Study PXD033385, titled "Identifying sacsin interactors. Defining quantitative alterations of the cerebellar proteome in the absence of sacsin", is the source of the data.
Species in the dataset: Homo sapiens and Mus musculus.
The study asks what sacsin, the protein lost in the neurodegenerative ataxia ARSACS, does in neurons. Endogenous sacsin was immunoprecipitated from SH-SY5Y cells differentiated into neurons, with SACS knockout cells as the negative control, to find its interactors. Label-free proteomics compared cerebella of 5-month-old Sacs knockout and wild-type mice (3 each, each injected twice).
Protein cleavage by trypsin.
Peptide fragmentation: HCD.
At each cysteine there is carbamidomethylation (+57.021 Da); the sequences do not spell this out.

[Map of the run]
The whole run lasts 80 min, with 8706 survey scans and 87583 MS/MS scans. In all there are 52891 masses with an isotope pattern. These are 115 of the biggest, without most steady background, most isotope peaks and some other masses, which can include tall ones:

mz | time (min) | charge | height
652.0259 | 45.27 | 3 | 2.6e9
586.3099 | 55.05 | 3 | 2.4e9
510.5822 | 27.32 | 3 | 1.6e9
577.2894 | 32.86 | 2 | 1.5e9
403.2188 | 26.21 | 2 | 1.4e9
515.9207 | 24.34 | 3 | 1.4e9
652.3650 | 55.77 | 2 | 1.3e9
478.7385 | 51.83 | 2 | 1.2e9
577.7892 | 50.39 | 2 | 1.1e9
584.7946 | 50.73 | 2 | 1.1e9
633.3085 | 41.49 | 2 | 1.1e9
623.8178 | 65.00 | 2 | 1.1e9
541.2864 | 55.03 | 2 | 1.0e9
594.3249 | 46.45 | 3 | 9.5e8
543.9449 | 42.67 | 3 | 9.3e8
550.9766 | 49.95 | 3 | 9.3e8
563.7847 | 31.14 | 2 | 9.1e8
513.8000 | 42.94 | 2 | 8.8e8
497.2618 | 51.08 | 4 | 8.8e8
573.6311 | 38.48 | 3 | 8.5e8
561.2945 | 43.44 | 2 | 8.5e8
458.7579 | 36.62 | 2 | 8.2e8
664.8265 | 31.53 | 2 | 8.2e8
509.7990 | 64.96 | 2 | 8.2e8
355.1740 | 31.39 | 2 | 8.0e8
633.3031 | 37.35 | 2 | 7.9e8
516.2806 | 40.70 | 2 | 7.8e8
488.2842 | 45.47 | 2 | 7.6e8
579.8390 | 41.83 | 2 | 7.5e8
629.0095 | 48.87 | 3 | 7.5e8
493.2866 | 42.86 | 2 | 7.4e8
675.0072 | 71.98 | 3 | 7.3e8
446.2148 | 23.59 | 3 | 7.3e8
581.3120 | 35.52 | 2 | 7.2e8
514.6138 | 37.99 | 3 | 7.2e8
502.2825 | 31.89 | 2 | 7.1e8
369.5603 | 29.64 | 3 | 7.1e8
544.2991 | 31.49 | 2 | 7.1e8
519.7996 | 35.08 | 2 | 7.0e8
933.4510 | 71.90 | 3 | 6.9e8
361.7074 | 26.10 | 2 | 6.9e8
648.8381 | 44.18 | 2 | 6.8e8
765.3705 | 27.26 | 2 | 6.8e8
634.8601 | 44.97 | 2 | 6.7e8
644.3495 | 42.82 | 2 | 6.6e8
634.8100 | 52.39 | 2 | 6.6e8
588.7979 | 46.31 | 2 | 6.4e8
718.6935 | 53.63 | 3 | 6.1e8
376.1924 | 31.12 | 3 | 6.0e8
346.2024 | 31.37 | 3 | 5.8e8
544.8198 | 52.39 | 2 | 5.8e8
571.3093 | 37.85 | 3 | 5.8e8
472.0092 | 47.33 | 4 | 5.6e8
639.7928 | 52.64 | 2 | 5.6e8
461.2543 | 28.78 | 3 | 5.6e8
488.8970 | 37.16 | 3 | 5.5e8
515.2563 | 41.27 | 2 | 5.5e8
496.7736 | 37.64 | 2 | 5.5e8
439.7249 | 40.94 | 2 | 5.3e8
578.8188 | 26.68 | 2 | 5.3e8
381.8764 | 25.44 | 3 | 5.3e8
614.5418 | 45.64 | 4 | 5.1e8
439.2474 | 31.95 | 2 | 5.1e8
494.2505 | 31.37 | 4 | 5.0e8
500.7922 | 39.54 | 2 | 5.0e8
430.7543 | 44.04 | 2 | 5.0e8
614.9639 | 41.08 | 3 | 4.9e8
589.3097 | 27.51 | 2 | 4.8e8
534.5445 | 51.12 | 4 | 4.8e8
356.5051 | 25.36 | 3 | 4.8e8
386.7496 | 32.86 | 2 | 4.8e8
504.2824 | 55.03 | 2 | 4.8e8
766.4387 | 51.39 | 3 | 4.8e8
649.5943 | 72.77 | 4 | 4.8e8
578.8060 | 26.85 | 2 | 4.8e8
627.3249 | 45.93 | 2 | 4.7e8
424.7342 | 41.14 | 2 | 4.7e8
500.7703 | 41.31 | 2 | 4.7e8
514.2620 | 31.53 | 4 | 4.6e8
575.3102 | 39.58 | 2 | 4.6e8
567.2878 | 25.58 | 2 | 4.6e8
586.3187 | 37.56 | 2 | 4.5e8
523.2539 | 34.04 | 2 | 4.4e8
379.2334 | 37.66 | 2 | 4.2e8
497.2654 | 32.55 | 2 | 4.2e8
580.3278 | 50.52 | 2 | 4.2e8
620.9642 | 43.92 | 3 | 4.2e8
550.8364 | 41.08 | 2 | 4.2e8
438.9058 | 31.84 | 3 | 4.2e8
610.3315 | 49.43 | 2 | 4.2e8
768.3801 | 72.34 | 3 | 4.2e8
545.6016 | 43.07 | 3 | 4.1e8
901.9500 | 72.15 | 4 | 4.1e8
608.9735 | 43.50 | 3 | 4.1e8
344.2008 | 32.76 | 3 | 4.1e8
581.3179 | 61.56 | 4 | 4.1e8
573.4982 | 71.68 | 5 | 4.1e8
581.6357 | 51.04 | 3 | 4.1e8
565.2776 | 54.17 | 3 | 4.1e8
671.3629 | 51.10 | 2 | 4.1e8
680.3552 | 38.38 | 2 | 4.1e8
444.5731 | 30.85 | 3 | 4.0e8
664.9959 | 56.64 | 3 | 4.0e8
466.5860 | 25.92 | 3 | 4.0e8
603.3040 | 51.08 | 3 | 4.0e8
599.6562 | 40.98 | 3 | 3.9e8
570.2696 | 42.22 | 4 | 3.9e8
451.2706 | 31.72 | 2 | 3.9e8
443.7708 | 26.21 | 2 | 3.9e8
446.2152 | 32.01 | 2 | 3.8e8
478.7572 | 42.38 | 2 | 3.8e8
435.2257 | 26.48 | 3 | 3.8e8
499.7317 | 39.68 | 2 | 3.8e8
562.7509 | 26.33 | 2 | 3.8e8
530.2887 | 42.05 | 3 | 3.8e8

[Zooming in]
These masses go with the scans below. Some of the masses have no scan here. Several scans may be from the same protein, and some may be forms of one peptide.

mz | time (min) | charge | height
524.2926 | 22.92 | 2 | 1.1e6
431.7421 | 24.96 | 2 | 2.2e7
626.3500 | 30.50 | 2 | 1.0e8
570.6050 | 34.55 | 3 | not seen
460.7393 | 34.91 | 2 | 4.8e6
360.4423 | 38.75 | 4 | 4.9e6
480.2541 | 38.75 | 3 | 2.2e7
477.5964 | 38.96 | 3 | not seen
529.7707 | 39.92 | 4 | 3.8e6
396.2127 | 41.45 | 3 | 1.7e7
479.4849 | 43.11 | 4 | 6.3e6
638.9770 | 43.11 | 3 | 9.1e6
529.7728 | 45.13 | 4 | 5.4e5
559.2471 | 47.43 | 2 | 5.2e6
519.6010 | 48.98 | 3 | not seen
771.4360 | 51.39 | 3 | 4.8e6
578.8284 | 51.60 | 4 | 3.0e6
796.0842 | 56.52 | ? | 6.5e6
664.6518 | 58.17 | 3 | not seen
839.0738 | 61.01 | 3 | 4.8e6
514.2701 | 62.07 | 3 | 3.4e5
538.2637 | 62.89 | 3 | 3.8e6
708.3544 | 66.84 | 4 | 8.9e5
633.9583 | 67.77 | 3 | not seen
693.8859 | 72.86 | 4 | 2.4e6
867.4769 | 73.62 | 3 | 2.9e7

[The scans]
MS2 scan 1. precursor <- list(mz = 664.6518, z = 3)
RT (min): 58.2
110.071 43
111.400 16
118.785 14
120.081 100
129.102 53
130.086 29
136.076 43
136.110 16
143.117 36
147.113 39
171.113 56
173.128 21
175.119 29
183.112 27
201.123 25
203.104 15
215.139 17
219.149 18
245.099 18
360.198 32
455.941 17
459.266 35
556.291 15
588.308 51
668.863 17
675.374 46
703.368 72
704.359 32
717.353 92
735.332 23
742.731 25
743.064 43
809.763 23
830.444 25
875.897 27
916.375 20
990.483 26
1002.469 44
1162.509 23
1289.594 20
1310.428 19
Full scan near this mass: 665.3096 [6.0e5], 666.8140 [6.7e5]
Assignments: 120.08 -> imm F; 717.35 -> y6+; 703.37 -> b6+; 171.11 -> int(VA); 588.31 -> y5+; 675.37 -> a6+; 1002.47 -> b9+; 143.12 -> int(VA-CO); 459.27 -> y4+; 360.20 -> y3+; 175.12 -> y1+; 990.48 -> y8+; 830.44 -> y7+; 1162.51 -> b10+; 1289.59 -> y11+; 556.29 -> b5+
Best hit: GRVGWFPSDCLEEVANR, probability 99%

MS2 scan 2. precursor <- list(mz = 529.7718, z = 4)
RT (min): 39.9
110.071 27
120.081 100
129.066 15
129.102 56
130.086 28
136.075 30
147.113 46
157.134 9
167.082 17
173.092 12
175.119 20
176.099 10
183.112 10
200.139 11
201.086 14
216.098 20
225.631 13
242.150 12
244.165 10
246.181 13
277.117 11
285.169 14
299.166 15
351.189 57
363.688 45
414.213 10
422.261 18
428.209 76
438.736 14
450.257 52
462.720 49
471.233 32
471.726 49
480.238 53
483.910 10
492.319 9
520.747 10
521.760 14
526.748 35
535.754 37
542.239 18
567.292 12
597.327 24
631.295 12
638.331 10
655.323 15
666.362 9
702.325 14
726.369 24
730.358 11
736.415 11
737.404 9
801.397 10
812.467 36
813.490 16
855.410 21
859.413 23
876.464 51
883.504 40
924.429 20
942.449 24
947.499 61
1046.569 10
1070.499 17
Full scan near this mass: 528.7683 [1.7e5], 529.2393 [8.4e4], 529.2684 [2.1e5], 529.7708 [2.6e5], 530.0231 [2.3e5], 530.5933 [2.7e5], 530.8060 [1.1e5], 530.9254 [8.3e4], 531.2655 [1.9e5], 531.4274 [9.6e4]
Assignments: 120.08 -> imm F; 428.21 -> b7++; 947.50 -> y9+; 351.19 -> b3+; 129.10 -> y1-H2O+; 450.26 -> b4+; 876.46 -> y8+; 471.73 -> b8++; 462.72 -> b8-H2O++; 147.11 -> y1+; 363.69 -> b6++; 883.50 -> y9-CH4SO+; 535.75 -> b9++; 812.47 -> y8-CH4SO+; 526.75 -> b9-H2O++; 130.09 -> y1-NH3+; 110.07 -> imm H; 726.37 -> b6+; 597.33 -> b5+; 942.45 -> b8+; 855.41 -> b7+; 216.10 -> int(SQ); 924.43 -> b8-H2O+; 422.26 -> a4+; 1070.50 -> b9+; 129.07 -> int(AG); 299.17 -> b5++; 438.74 -> y8++; 246.18 -> y2+; 225.63 -> b4++; 277.12 -> int(FE); 730.36 -> b14-H2O++; 176.10 -> b3++; 1046.57 -> y10+; 492.32 -> y4+
Best hit: RGHVFEESQVAGT(-h2o)PM(ox)FVVK, probability 80%; RGHVFEESQVAGT(-h2o)P(ox)MFVVK, probability 5%

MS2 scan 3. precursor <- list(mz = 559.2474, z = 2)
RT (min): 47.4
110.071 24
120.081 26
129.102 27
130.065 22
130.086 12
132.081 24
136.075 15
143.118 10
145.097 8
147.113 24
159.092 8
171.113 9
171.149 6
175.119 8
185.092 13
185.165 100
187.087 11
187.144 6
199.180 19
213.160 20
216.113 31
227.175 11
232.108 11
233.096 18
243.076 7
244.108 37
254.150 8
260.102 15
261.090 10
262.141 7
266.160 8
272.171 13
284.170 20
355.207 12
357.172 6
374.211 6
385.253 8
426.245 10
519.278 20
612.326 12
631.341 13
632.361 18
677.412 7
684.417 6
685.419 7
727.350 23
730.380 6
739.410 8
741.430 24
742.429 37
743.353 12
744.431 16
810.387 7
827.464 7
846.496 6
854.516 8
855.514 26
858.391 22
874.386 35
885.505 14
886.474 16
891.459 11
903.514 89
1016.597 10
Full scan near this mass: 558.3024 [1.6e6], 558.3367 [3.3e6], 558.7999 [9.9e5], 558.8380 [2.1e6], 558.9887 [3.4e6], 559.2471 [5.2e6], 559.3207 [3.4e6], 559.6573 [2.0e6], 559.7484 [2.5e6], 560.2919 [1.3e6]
Assignments: 244.11 -> b2+; 874.39 -> y7+; 216.11 -> a2+; 129.10 -> y1-H2O+; 110.07 -> imm H; 147.11 -> y1+; 727.35 -> y6+; 284.17 -> y2+; 612.33 -> y5+; 130.09 -> y1-NH3+; 355.21 -> y3+; 426.25 -> y4+; 266.16 -> y2-H2O+; 159.09 -> imm W; 810.39 -> y7-CH4SO+
Best hit: GWM(ox)DWAAHK, probability 99%

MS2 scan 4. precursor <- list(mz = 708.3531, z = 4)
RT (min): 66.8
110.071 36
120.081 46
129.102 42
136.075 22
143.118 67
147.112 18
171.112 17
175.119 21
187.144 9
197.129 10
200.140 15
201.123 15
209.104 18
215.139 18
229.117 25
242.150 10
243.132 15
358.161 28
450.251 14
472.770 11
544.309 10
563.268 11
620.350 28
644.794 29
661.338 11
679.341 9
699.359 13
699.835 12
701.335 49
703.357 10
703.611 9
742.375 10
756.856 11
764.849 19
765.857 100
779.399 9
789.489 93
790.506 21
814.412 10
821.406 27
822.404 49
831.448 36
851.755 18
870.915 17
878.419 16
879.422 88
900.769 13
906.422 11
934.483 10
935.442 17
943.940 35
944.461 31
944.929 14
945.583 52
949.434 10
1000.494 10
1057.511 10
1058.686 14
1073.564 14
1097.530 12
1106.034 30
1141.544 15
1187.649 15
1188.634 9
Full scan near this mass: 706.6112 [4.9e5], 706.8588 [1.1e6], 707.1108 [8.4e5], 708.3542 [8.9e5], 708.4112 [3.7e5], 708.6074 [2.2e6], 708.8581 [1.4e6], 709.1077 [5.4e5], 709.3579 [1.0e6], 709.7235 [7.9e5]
Assignments: 765.86 -> y11++; 879.42 -> y13++; 143.12 -> a2+; 701.34 -> y10++; 822.40 -> y12++; 831.45 -> b8+; 110.07 -> imm H; 943.94 -> y14++; 1106.03 -> y17++; 644.79 -> y9++; 620.35 -> b6+; 136.08 -> imm Y; 175.12 -> y1+; 209.10 -> int(HA); 215.14 -> int(LE-CO); 171.11 -> b2+; 870.92 -> y13-NH3++; 935.44 -> y14-NH3++; 1141.54 -> y18++; 243.13 -> int(LE); 1073.56 -> b10+; 1097.53 -> y17-NH3++; 906.42 -> y7-NH3+; 563.27 -> y8++; 756.86 -> y11-H2O++; 472.77 -> b9++; 1057.51 -> y16++; 242.15 -> int(IQ); 1000.49 -> y15++; 814.41 -> b8-NH3+
Best hit: GIIQHAPNLENIELYW(ox)NSYNNRR, probability 70%

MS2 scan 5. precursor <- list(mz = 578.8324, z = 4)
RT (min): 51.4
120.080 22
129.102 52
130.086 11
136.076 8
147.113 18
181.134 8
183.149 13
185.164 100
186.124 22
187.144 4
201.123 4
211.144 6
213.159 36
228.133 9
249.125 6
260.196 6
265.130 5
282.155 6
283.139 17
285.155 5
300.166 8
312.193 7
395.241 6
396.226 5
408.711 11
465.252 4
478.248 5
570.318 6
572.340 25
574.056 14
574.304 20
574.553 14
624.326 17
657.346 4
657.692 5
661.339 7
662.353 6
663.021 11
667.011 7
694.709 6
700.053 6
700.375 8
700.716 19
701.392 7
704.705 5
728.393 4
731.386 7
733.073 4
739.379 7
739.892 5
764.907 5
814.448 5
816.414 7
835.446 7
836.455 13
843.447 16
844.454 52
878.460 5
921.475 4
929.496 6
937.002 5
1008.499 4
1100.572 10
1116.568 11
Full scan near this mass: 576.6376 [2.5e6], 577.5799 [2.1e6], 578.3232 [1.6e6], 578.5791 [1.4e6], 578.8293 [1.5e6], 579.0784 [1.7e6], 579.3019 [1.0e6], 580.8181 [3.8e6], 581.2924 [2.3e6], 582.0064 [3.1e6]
Assignments: no ion series assigned
Best hit: unknown

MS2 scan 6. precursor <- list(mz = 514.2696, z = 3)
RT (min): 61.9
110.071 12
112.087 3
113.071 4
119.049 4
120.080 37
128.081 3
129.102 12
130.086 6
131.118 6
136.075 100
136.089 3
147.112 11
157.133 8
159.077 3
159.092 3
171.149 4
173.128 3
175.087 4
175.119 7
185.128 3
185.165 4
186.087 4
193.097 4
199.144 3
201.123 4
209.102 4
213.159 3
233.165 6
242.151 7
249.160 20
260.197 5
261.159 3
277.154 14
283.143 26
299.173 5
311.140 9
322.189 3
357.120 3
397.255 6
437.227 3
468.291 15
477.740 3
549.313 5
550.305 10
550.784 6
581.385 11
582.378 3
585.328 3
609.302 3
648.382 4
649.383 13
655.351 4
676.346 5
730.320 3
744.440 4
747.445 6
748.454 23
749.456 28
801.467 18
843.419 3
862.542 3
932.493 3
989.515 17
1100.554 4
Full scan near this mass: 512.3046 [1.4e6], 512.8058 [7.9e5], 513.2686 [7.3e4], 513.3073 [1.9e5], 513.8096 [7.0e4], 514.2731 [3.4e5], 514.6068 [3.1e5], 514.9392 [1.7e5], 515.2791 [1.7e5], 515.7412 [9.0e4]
Assignments: 136.08 -> imm Y; 120.08 -> imm F; 283.14 -> a2+; 249.16 -> int(YI-CO); 801.47 -> y7+; 989.52 -> y9+; 468.29 -> y4+; 277.15 -> int(YI); 129.10 -> y1-H2O+; 110.07 -> imm H; 147.11 -> y1+; 581.39 -> y5+; 311.14 -> b2+; 157.13 -> int(IA-CO); 242.15 -> int(LQ); 233.17 -> int(FL-CO); 550.78 -> y10-NH3++; 397.26 -> y3+; 130.09 -> y1-NH3+; 260.20 -> y2+; 299.17 -> int(LQG); 744.44 -> y6+; 1100.55 -> y10-NH3+; 209.10 -> int(AH); 186.09 -> int(QG); 322.19 -> int(IAH); 185.13 -> int(IA); 261.16 -> int(FL); 932.49 -> y8+; 609.30 -> b5+
Best hit: YFLQGMGYIAHLK, probability 99%

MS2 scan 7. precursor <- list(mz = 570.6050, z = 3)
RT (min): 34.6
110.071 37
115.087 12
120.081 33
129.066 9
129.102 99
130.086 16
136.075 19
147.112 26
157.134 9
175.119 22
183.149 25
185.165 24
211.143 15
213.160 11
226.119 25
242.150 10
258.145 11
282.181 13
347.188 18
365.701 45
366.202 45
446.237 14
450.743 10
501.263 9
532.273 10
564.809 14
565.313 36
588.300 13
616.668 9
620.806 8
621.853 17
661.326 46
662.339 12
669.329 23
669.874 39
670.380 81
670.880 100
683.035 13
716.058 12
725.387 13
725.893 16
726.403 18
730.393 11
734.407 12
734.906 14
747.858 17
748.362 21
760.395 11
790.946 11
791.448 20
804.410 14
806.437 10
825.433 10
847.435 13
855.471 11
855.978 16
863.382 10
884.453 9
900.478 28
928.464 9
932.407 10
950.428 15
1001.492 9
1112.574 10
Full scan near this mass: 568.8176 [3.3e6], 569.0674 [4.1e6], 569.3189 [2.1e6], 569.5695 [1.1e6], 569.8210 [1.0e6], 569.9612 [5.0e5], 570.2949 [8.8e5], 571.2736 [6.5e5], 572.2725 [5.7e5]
Assignments: 661.33 -> y7+; 120.08 -> imm F; 175.12 -> y1+; 847.44 -> y9+; 760.40 -> y8+; 932.41 -> b10-H2O+; 863.38 -> b9+; 129.07 -> b2+
Best hit: AGGGRDMFASVGADGSVR, probability 90%

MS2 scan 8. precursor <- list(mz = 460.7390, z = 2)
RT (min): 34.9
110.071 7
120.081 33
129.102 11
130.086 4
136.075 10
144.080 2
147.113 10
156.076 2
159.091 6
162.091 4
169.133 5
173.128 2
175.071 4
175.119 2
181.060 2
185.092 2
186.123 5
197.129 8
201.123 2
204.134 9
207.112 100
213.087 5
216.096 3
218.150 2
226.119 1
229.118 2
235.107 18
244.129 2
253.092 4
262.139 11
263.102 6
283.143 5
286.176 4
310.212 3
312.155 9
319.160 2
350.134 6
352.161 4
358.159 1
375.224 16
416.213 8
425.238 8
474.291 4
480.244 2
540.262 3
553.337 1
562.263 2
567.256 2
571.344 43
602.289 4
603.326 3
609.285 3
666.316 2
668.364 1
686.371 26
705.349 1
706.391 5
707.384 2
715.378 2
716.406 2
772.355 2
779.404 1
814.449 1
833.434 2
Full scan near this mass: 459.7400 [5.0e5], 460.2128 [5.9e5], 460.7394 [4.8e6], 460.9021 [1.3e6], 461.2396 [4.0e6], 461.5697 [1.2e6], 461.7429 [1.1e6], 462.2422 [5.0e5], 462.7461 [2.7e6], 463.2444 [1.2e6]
Assignments: 207.11 -> a2+; 571.34 -> y5+; 120.08 -> imm F; 686.37 -> y6+; 235.11 -> b2+; 375.22 -> y3+; 262.14 -> y2+; 129.10 -> y1-H2O+; 147.11 -> y1+; 312.16 -> int(DPV); 425.24 -> int(DPVL); 197.13 -> int(PV); 350.13 -> b3+; 263.10 -> int(FD); 169.13 -> int(PV-CO); 213.09 -> int(DP); 286.18 -> y5++; 130.09 -> y1-NH3+; 474.29 -> y4+; 310.21 -> int(PVL); 833.43 -> y7+; 201.12 -> int(LD-CO); 229.12 -> int(LD); 185.09 -> int(DP-CO); 244.13 -> y2-H2O+; 668.36 -> y6-H2O+; 553.34 -> y5-H2O+
Best hit: SFDPVLDK, probability 99%

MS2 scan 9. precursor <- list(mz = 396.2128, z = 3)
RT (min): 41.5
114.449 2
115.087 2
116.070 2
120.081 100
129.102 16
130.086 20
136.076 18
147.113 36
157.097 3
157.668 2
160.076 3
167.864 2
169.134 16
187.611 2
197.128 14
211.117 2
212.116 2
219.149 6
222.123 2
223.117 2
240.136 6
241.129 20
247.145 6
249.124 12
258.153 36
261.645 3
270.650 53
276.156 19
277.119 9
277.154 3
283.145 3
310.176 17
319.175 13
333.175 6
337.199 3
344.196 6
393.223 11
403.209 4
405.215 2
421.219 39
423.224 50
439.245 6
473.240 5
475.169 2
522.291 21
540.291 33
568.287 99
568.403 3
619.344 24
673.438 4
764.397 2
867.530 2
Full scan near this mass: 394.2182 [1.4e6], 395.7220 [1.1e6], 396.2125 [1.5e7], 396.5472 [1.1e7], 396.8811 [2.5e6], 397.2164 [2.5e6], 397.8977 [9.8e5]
Assignments: 120.08 -> imm F; 568.29 -> b4+; 423.22 -> y3+; 421.22 -> b3+; 147.11 -> y1+; 258.15 -> b2+; 540.29 -> a4+; 619.34 -> y5+; 522.29 -> y4+; 241.13 -> b2-NH3+; 130.09 -> y1-NH3+; 276.16 -> y2+; 136.08 -> imm Y; 310.18 -> y5++; 129.10 -> y1-H2O+; 169.13 -> int(PV-CO); 197.13 -> int(PV); 249.12 -> int(FE-CO); 393.22 -> a3+; 277.12 -> int(FE); 247.15 -> int(VF); 344.20 -> int(FPV); 333.18 -> b5++; 219.15 -> int(VF-CO); 473.24 -> int(PVFE); 403.21 -> b3-H2O+; 212.12 -> y3++; 405.22 -> y3-H2O+
Best hit: TRYFPVFEK, probability 99%

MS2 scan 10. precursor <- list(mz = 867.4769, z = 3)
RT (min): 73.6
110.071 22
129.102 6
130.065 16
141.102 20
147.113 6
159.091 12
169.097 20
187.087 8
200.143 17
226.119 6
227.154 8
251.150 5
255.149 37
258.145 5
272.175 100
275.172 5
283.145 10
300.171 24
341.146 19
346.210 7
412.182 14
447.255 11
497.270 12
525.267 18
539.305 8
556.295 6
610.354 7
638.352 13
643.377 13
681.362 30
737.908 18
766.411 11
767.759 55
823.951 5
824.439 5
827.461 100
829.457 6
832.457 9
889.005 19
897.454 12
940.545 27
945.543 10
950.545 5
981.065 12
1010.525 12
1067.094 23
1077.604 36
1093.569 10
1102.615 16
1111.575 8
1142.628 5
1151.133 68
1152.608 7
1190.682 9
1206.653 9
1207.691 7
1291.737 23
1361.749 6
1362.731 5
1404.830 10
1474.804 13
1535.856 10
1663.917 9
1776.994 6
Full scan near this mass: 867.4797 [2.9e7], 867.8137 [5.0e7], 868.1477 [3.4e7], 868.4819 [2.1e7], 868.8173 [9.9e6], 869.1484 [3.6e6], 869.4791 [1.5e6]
Assignments: 827.46 -> y8+; 272.18 -> a2+; 1151.13 -> y22++; 767.76 -> y22+++; 1077.60 -> y10+; 940.55 -> y9+; 300.17 -> b2+; 1291.74 -> y12+; 1067.09 -> y20++; 110.07 -> imm H; 169.10 -> int(PA); 141.10 -> int(PA-CO); 341.15 -> int(PAGD); 889.01 -> y16++; 525.27 -> int(PAGDAL); 1102.62 -> y21++; 412.18 -> int(PAGDA); 643.38 -> y6+; 497.27 -> int(PVTAQ); 159.09 -> imm W; 981.07 -> y18++; 447.26 -> y4+; 1404.83 -> y13+; 945.54 -> y17++; 1535.86 -> y14+; 832.46 -> y15++; 1190.68 -> y11+; 1663.92 -> y15+; 539.31 -> y10++; 346.21 -> y3+; 1776.99 -> y16+; 129.10 -> y1-H2O+; 226.12 -> int(PAG); 147.11 -> y1+; 251.15 -> int(IH); 258.15 -> y2-NH3+; 823.95 -> y15-NH3++; 824.44 -> b8+; 275.17 -> y2+; 1142.63 -> y22-NH3++
Best hit: WLPAGDALLQMITIHLPSPVTAQK, probability 99%

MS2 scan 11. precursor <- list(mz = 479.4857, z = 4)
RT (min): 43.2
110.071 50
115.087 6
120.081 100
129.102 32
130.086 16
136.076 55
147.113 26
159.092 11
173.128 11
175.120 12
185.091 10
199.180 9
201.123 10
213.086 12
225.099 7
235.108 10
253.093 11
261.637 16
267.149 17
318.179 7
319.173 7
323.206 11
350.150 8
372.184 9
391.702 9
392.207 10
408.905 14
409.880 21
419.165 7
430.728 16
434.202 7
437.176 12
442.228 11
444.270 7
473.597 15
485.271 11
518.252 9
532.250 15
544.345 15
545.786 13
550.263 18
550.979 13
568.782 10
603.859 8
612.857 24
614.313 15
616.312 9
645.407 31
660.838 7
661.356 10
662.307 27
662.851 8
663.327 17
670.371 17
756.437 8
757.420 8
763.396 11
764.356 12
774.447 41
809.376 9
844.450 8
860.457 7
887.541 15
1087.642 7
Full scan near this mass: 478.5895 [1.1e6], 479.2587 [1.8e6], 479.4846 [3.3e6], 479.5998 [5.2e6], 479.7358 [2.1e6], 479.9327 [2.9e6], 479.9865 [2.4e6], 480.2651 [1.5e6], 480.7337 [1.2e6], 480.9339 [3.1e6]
Assignments: 120.08 -> b3-H2O++; 136.08 -> imm Y; 129.10 -> y1-H2O+; 147.11 -> y1+; 130.09 -> y1-NH3+; 764.36 -> y5+; 485.27 -> b5+; 159.09 -> imm W; 568.78 -> y9++; 616.31 -> b6+; 372.18 -> b4+; 518.25 -> y8++
Best hit: KGADIMYTGTLDCWRK, probability 90%

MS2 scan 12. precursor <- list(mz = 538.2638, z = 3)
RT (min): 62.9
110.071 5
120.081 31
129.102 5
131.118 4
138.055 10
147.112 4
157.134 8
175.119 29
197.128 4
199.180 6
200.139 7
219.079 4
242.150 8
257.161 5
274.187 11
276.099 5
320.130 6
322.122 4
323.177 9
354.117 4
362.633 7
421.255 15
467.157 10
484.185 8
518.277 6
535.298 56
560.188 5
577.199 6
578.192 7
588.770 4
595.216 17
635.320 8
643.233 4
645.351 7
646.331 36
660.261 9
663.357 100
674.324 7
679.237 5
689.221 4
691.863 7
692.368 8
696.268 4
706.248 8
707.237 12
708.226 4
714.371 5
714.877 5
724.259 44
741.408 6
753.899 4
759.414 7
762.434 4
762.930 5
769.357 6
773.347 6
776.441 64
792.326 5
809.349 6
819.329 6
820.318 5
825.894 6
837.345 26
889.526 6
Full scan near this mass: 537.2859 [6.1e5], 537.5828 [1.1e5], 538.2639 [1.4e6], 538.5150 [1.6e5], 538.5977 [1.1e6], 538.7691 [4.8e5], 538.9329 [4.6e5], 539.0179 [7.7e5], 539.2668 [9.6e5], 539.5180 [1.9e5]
Assignments: 663.36 -> y5+; 776.44 -> y6+; 535.30 -> y4+; 724.26 -> b6+; 646.33 -> y5-NH3+; 120.08 -> imm F; 175.12 -> y1+; 837.35 -> b7+; 595.22 -> b5+; 421.26 -> y3+; 707.24 -> b6-NH3+; 274.19 -> y2+; 467.16 -> b4+; 660.26 -> b6-CH4SO+; 242.15 -> int(IQ); 706.25 -> b6-H2O+; 759.41 -> y6-NH3+; 578.19 -> b5-NH3+; 809.35 -> a7+; 889.53 -> y7+; 819.33 -> b7-H2O+; 773.35 -> b7-CH4SO+; 820.32 -> b7-NH3+; 276.10 -> int(M(ox)Q); 257.16 -> y2-NH3+; 696.27 -> a6+
Best hit: FGDM(ox)QEIIQNFVR, probability 99%

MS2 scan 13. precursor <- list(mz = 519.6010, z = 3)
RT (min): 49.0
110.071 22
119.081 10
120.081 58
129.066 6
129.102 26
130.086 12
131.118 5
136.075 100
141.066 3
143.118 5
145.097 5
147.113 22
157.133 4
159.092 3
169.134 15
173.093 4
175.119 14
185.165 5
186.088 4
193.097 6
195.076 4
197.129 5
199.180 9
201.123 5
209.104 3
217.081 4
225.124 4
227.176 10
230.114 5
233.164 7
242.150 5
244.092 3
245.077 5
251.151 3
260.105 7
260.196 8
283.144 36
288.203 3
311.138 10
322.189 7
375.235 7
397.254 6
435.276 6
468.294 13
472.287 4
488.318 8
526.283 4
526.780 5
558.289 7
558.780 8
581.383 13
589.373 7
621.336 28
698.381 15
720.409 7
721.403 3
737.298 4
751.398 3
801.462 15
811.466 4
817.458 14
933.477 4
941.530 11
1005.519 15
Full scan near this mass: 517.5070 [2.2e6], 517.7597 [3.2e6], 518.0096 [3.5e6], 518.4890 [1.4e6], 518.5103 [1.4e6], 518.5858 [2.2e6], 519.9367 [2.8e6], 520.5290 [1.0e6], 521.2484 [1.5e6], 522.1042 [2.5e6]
Compared with scan 6, the neutral mass is about 15.99 Da heavier. Recurring here: scan 6's b2+, y1+, y2+, y3+, y4+, y5+ and y7+. Moved by the same mass: that scan's y9+ to 1005.52.
Assignments: 136.08 -> imm Y; 120.08 -> imm F; 283.14 -> a2+; 129.10 -> y1-H2O+; 110.07 -> imm H; 147.11 -> y1+; 801.46 -> y7+; 1005.52 -> y9+; 468.29 -> y4+; 581.38 -> y5+; 130.09 -> y1-NH3+; 311.14 -> b2+; 558.78 -> y10-NH3++; 260.20 -> y2+; 322.19 -> int(IAH); 397.25 -> y3+; 242.15 -> int(LQ); 186.09 -> int(QG); 209.10 -> int(AH); 251.15 -> int(HL)
Best hit: YFLQGM(ox)GYIAHLK, probability 99%

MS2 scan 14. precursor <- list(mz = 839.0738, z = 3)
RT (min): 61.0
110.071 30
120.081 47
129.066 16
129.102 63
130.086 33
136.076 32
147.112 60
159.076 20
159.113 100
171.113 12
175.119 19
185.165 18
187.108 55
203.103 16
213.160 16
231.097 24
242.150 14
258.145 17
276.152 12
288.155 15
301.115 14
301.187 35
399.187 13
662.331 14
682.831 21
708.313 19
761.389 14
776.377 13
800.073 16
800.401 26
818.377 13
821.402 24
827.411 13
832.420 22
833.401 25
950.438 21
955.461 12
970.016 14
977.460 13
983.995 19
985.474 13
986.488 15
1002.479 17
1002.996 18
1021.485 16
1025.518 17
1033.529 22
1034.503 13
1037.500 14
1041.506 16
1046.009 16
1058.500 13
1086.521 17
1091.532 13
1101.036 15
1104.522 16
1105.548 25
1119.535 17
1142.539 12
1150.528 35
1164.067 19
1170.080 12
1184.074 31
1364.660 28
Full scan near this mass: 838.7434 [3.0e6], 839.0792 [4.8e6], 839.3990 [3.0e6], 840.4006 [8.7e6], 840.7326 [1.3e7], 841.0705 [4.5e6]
Assignments: 129.10 -> y1-H2O+; 147.11 -> y1+; 120.08 -> imm F; 130.09 -> y1-NH3+; 136.08 -> imm Y; 1184.07 -> b19++; 800.40 -> y19+++ M+1; 832.42 -> prec-H2O+++; 1033.53 -> y16++; 159.08 -> a2+; 1164.07 -> y18++; 1002.48 -> b16++; 258.15 -> y2-H2O+; 1119.54 -> b18++; 800.07 -> y19+++; 1046.01 -> b17++; 1037.50 -> b17-NH3++; 301.12 -> b3+; 276.15 -> y2+
Best hit: DANFLEEERLLREYPQSFEK with an M+2 precursor, probability 65%

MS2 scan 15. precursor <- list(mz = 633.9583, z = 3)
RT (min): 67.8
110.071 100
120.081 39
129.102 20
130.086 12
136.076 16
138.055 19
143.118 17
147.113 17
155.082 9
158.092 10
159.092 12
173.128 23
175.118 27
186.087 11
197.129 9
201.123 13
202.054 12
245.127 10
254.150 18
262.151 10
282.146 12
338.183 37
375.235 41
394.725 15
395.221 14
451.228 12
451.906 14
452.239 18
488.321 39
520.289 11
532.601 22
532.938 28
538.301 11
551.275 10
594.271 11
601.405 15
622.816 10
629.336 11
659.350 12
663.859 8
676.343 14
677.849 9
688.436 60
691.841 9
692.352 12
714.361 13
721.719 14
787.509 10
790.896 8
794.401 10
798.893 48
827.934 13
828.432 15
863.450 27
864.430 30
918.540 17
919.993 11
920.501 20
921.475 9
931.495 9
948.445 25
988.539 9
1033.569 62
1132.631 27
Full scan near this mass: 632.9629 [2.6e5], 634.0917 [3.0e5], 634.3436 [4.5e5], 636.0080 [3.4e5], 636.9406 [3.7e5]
Assignments: 175.12 -> y1+; 158.09 -> y1-NH3+; 245.13 -> y5++; 155.08 -> b2-CH4SO+
Best hit: M(ox)AGAPRGGGGGGGGAGEPGGAER with an M+1 precursor, probability 25%; MAGAPRGGGGGGGGAGEP(ox)GGAER with an M+1 precursor, probability 20%; CSSSLRDHERTHTGEK, probability 15%

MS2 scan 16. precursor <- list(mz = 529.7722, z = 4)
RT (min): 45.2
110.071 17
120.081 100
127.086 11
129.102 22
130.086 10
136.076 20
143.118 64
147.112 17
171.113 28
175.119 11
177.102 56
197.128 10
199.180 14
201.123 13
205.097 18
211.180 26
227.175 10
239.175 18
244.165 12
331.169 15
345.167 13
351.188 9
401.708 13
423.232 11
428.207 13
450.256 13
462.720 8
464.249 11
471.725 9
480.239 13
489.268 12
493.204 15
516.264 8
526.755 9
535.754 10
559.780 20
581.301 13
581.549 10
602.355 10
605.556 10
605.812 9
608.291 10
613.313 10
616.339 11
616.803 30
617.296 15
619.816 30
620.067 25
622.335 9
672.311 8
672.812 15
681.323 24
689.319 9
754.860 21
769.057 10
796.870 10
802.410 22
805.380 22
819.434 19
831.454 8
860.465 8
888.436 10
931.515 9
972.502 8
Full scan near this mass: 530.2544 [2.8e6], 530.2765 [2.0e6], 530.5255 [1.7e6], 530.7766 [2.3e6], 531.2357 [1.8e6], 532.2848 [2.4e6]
Assignments: 120.08 -> imm F; 802.41 -> y7-NH3+; 129.10 -> y1-H2O+; 819.43 -> y7+; 147.11 -> y1+; 110.07 -> imm H; 401.71 -> y7-NH3++; 450.26 -> b4+; 428.21 -> b7++; 130.09 -> y1-NH3+; 535.75 -> b9++; 471.73 -> b8++; 351.19 -> b3+; 462.72 -> b8-H2O++
Best hit: RGHVFEESQVAGT(-h2o)PM(ox)FVVK, probability 30%

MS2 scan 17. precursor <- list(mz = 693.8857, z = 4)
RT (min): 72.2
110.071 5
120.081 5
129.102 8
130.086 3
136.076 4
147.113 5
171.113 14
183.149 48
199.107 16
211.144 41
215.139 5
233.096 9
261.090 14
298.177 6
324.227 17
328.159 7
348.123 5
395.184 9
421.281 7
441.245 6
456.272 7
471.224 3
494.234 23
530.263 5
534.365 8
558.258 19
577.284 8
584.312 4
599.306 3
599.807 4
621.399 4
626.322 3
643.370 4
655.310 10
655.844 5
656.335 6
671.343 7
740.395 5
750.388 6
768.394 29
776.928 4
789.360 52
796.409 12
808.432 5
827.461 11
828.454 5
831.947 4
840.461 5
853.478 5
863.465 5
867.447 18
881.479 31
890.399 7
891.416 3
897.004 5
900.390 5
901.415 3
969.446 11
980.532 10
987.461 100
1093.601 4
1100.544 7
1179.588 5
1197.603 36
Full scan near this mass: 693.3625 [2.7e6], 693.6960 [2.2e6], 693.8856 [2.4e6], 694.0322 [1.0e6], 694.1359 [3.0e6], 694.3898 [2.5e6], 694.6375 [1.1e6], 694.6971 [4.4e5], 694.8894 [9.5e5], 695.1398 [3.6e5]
Assignments: 867.45 -> b8+; 796.41 -> b7+; 827.46 -> y8+; 980.53 -> b9+; 129.10 -> y1-H2O+; 456.27 -> b3+; 110.07 -> imm H; 840.46 -> y15++; 897.00 -> y16++; 147.11 -> y1+; 831.95 -> y15-NH3++; 130.09 -> y1-NH3+
Best hit: RWLPAGDALLQM(ox)ITIHLPSPVTAQK, probability 85%

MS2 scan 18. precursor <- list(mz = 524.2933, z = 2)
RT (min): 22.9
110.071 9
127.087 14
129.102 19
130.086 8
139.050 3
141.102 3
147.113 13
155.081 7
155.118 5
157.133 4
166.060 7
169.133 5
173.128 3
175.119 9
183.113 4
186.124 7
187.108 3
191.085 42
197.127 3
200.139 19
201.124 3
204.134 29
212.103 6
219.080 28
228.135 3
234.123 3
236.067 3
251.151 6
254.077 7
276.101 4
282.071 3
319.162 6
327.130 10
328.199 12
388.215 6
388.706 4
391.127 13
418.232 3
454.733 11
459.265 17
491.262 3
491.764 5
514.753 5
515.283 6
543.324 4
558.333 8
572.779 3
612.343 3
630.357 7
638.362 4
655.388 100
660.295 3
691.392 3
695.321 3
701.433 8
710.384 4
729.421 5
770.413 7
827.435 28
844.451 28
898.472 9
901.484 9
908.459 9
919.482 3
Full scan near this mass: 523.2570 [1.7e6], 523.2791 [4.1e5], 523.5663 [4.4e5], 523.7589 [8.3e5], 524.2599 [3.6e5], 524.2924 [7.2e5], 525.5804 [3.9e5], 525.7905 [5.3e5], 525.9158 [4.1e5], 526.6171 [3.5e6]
Assignments: 204.13 -> y2+; 844.45 -> b8+; 827.44 -> b8-NH3+; 129.10 -> y1-H2O+; 147.11 -> y1+; 901.48 -> b9+; 130.09 -> y1-NH3+; 701.43 -> a7+; 186.12 -> y2-H2O+; 630.36 -> b6+; 515.28 -> prec-H2O++; 319.16 -> y3+; 729.42 -> b7+; 543.32 -> b5+; 612.34 -> b6-H2O+; 187.11 -> y2-NH3+; 418.23 -> y4+
Best hit: RSVSLSVDGK, probability 99%
Likely co-fragmented peptide: M(ox)AGDPVANVR, 2+, precursor 523.26. Ions: 175.12 -> y1+; 219.08 -> b2+; 276.10 -> b3+; 391.13 -> b4+; 459.27 -> y4+; 558.33 -> y5+; 655.39 -> y6+; 770.41 -> y7+; 898.47 -> y9+

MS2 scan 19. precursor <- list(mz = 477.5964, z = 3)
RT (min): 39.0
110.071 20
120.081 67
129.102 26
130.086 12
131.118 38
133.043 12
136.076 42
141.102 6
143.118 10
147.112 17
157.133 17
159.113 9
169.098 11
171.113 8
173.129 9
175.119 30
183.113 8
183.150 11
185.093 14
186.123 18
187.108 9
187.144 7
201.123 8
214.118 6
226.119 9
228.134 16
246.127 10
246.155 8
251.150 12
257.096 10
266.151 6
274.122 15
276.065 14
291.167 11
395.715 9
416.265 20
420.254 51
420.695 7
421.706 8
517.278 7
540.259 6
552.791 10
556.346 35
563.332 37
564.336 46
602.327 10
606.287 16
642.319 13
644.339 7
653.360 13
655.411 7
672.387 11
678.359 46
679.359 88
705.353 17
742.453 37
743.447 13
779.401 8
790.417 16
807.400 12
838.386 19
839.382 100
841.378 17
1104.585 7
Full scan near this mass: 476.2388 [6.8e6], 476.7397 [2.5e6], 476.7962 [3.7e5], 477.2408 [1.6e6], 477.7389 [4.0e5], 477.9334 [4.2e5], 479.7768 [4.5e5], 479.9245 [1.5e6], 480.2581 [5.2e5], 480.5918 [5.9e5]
Assignments: 136.08 -> imm Y; 175.12 -> y1+; 110.07 -> imm H; 186.12 -> y3-H2O++; 790.42 -> y6+; 228.13 -> b2+; 653.36 -> y5+; 602.33 -> y11++; 552.79 -> y10++; 395.72 -> y6++; 1104.59 -> y10+
Best hit: LNVGGSLHYTTLR, probability 90%

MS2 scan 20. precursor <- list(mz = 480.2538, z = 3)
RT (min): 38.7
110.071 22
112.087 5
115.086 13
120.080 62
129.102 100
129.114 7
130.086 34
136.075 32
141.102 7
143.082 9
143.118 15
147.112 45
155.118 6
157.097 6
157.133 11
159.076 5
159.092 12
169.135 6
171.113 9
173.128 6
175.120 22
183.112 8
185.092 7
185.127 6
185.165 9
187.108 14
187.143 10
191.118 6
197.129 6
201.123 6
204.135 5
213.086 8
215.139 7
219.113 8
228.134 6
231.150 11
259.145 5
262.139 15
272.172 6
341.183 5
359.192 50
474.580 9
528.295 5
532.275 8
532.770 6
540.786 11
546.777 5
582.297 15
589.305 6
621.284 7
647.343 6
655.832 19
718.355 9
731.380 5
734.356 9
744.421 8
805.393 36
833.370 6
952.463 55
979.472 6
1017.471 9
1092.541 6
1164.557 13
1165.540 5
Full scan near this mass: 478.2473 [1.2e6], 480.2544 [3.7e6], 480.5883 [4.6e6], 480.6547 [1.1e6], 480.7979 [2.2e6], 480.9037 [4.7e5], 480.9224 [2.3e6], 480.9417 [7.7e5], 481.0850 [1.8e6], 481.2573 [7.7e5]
Assignments: 129.10 -> y1-H2O+; 120.08 -> imm F; 359.19 -> y3+; 147.11 -> y1+; 130.09 -> y1-NH3+; 136.08 -> imm Y; 655.83 -> y10++; 582.30 -> y9++; 262.14 -> y2+; 159.09 -> imm W; 540.79 -> b8++; 474.58 -> prec-NH3+++; 532.28 -> b8-NH3++; 129.11 -> imm R; 979.47 -> y7+; 1092.54 -> y8+; 589.31 -> b9++; 259.15 -> b2-NH3+; 341.18 -> y3-H2O+; 112.09 -> imm R-NH3; 546.78 -> y8++
Best hit: KFAIYRWDPDK, probability 99%

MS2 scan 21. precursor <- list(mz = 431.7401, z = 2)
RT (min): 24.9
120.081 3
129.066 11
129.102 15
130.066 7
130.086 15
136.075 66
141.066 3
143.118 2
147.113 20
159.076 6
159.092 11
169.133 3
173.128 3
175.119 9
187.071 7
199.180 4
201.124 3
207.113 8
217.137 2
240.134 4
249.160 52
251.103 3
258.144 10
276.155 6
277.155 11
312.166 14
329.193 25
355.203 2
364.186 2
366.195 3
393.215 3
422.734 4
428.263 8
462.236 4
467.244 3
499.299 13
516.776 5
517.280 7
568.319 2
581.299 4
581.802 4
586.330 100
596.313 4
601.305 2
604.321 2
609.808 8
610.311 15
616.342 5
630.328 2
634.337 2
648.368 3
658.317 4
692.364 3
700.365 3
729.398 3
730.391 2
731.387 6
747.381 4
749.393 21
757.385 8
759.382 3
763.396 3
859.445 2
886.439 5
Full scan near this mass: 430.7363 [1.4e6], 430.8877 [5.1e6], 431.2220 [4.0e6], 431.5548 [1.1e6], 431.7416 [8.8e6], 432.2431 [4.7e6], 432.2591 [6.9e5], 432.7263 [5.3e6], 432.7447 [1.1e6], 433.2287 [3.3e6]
Assignments: 586.33 -> y6+; 136.08 -> imm Y; 249.16 -> a2+; 329.19 -> y3+; 749.39 -> y7+; 312.17 -> y3-NH3+; 499.30 -> y5+; 277.16 -> b2+; 258.14 -> int(SAV); 175.12 -> y1+; 428.26 -> y4+; 159.08 -> int(SA); 731.39 -> y7-H2O+; 240.13 -> int(SAV-H2O); 422.73 -> prec-H2O++; 366.20 -> y7-H2O++; 141.07 -> int(SA-H2O); 251.10 -> int(YS); 568.32 -> y6-H2O+; 364.19 -> b3+
Best hit: LYSAVPGR, probability 99%

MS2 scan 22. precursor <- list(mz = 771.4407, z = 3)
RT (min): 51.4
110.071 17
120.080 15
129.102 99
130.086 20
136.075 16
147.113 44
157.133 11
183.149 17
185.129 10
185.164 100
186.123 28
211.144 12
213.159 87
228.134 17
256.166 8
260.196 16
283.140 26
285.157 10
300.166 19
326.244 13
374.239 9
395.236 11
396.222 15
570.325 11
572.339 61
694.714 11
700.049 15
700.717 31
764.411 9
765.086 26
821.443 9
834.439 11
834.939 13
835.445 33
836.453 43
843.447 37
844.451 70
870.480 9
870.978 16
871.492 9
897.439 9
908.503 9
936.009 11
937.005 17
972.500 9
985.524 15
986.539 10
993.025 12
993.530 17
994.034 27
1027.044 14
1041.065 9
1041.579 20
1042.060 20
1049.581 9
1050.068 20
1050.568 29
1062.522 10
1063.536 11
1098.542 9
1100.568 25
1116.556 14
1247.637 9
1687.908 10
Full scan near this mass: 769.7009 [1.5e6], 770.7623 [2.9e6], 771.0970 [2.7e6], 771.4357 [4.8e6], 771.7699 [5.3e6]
Assignments: 185.16 -> a2+; 129.10 -> y1-H2O+; 213.16 -> b2+; 844.45 -> y14++; 572.34 -> y5+; 147.11 -> y1+; 835.45 -> y14-H2O++; 700.72 -> y18+++; 1050.57 -> y18++; 186.12 -> int(GK); 994.03 -> y17++; 1100.57 -> y9+; 1041.58 -> y18-H2O++; 1042.06 -> y18-NH3++; 130.09 -> y1-NH3+; 300.17 -> int(NGK); 228.13 -> int(IN); 937.01 -> y16++; 260.20 -> y2+; 870.98 -> b15++; 120.08 -> imm F; 985.52 -> y17-NH3++; 1027.04 -> b18++; 326.24 -> b3+; 1687.91 -> y14+; 285.16 -> int(ING); 1247.64 -> y10+; 374.24 -> y3+; 908.50 -> y15++; 972.50 -> y8+
Best hit: LVINGKP(ox)ITIFQERDPTNIK, probability 70%

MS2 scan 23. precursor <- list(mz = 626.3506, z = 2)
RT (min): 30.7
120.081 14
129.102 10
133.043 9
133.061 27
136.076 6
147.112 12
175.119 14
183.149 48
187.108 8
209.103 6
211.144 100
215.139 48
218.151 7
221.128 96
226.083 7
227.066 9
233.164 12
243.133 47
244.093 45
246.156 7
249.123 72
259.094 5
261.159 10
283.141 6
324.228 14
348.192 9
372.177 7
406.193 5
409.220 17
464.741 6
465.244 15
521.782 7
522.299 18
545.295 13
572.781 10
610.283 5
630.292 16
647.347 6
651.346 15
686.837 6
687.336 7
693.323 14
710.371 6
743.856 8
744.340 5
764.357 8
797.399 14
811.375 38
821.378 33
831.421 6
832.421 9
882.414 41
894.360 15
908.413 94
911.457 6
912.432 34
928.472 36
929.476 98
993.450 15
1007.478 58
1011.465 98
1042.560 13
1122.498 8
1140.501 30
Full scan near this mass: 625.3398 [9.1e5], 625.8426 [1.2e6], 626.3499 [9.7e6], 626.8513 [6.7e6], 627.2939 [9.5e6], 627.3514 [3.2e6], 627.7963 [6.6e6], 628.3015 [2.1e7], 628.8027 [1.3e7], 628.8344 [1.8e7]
Assignments: 211.14 -> b2+; 183.15 -> a2+; 928.47 -> y9+; 324.23 -> b3+; 545.30 -> y5+; 147.11 -> y1+; 129.10 -> y1-H2O+; 218.15 -> y2+; 464.74 -> y9++; 831.42 -> y8+
Best hit: PLLPGQTPETAK, probability 99%

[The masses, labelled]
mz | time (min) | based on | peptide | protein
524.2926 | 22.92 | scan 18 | RSVSLSVDGK | Diras1
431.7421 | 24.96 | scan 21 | LYSAVPGR | Shank1 (or a close relative)
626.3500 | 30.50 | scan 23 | PLLPGQTPETAK | Ndrg2
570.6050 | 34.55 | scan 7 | AGGGRDMFASVGADGSVR | Dcaf7
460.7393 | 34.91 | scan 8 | SFDPVLDK | Coq3
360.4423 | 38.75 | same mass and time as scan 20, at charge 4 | KFAIYRWDPDK | Sdhb
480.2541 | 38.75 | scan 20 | KFAIYRWDPDK | Sdhb
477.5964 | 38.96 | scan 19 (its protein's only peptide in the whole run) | LNVGGSLHYTTLR | Kctd13 (rests on one peptide)
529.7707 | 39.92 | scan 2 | RGHVFEESQVAGT(-h2o)PM(ox)FVVK (site uncertain) | Eef2
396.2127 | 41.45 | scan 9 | TRYFPVFEK | Gsta4
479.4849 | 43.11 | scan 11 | KGADIMYTGTLDCWRK | Slc25a4
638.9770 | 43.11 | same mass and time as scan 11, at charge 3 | KGADIMYTGTLDCWRK | Slc25a4
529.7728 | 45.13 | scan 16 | RGHVFEESQVAGT(-h2o)PM(ox)FVVK (only a guess) | Eef2, if the peptide is right
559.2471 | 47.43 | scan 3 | GWM(ox)DWAAHK | Ndrg2
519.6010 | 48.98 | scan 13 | YFLQGM(ox)GYIAHLK | Ndrg4
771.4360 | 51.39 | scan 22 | LVINGKP(ox)ITIFQERDPTNIK (uncertain) | Gapdh, if the peptide is right
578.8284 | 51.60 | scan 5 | unknown | -
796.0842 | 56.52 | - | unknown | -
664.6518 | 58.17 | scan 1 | GRVGWFPSDCLEEVANR | Shank1
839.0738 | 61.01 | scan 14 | DANFLEEERLLREYPQSFEK with an M+2 precursor (uncertain) | Shank1, if the peptide is right
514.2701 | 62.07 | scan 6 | YFLQGMGYIAHLK | Ndrg4
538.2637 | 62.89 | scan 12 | FGDM(ox)QEIIQNFVR | Ndrg2
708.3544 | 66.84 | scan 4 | GIIQHAPNLENIELYW(ox)NSYNNRR (uncertain) | Ndrg2, if the peptide is right
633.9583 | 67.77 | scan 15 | M(ox)AGAPRGGGGGGGGAGEPGGAER with an M+1 precursor (only a guess) | ADCY1, if the peptide is right
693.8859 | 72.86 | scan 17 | RWLPAGDALLQM(ox)ITIHLPSPVTAQK | Eef2
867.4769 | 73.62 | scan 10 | WLPAGDALLQMITIHLPSPVTAQK | Eef2

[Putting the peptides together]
- Scans 1 and 21: 2 peptides of SH3 and multiple ankyrin repeat domains protein 1 (Shank1, D3YZU1). These scans cover residues 550-557 and 598-614 of its 2167 residues. 1 of the peptides could also come from a close relative. Scan 14 may belong here too.
- Scans 2, 10 and 17: 3 peptides of Elongation factor 2 (Eef2, P58252). These scans cover residues 342-366 and 767-785 of its 858 residues. Scan 16 may belong here too.
- Scans 3, 12 and 23: 3 peptides of Protein NDRG2 (Ndrg2, Q9QYG0). These scans cover residues 14-25, 85-97 and 177-185 of its 371 residues. Scan 4 may belong here too.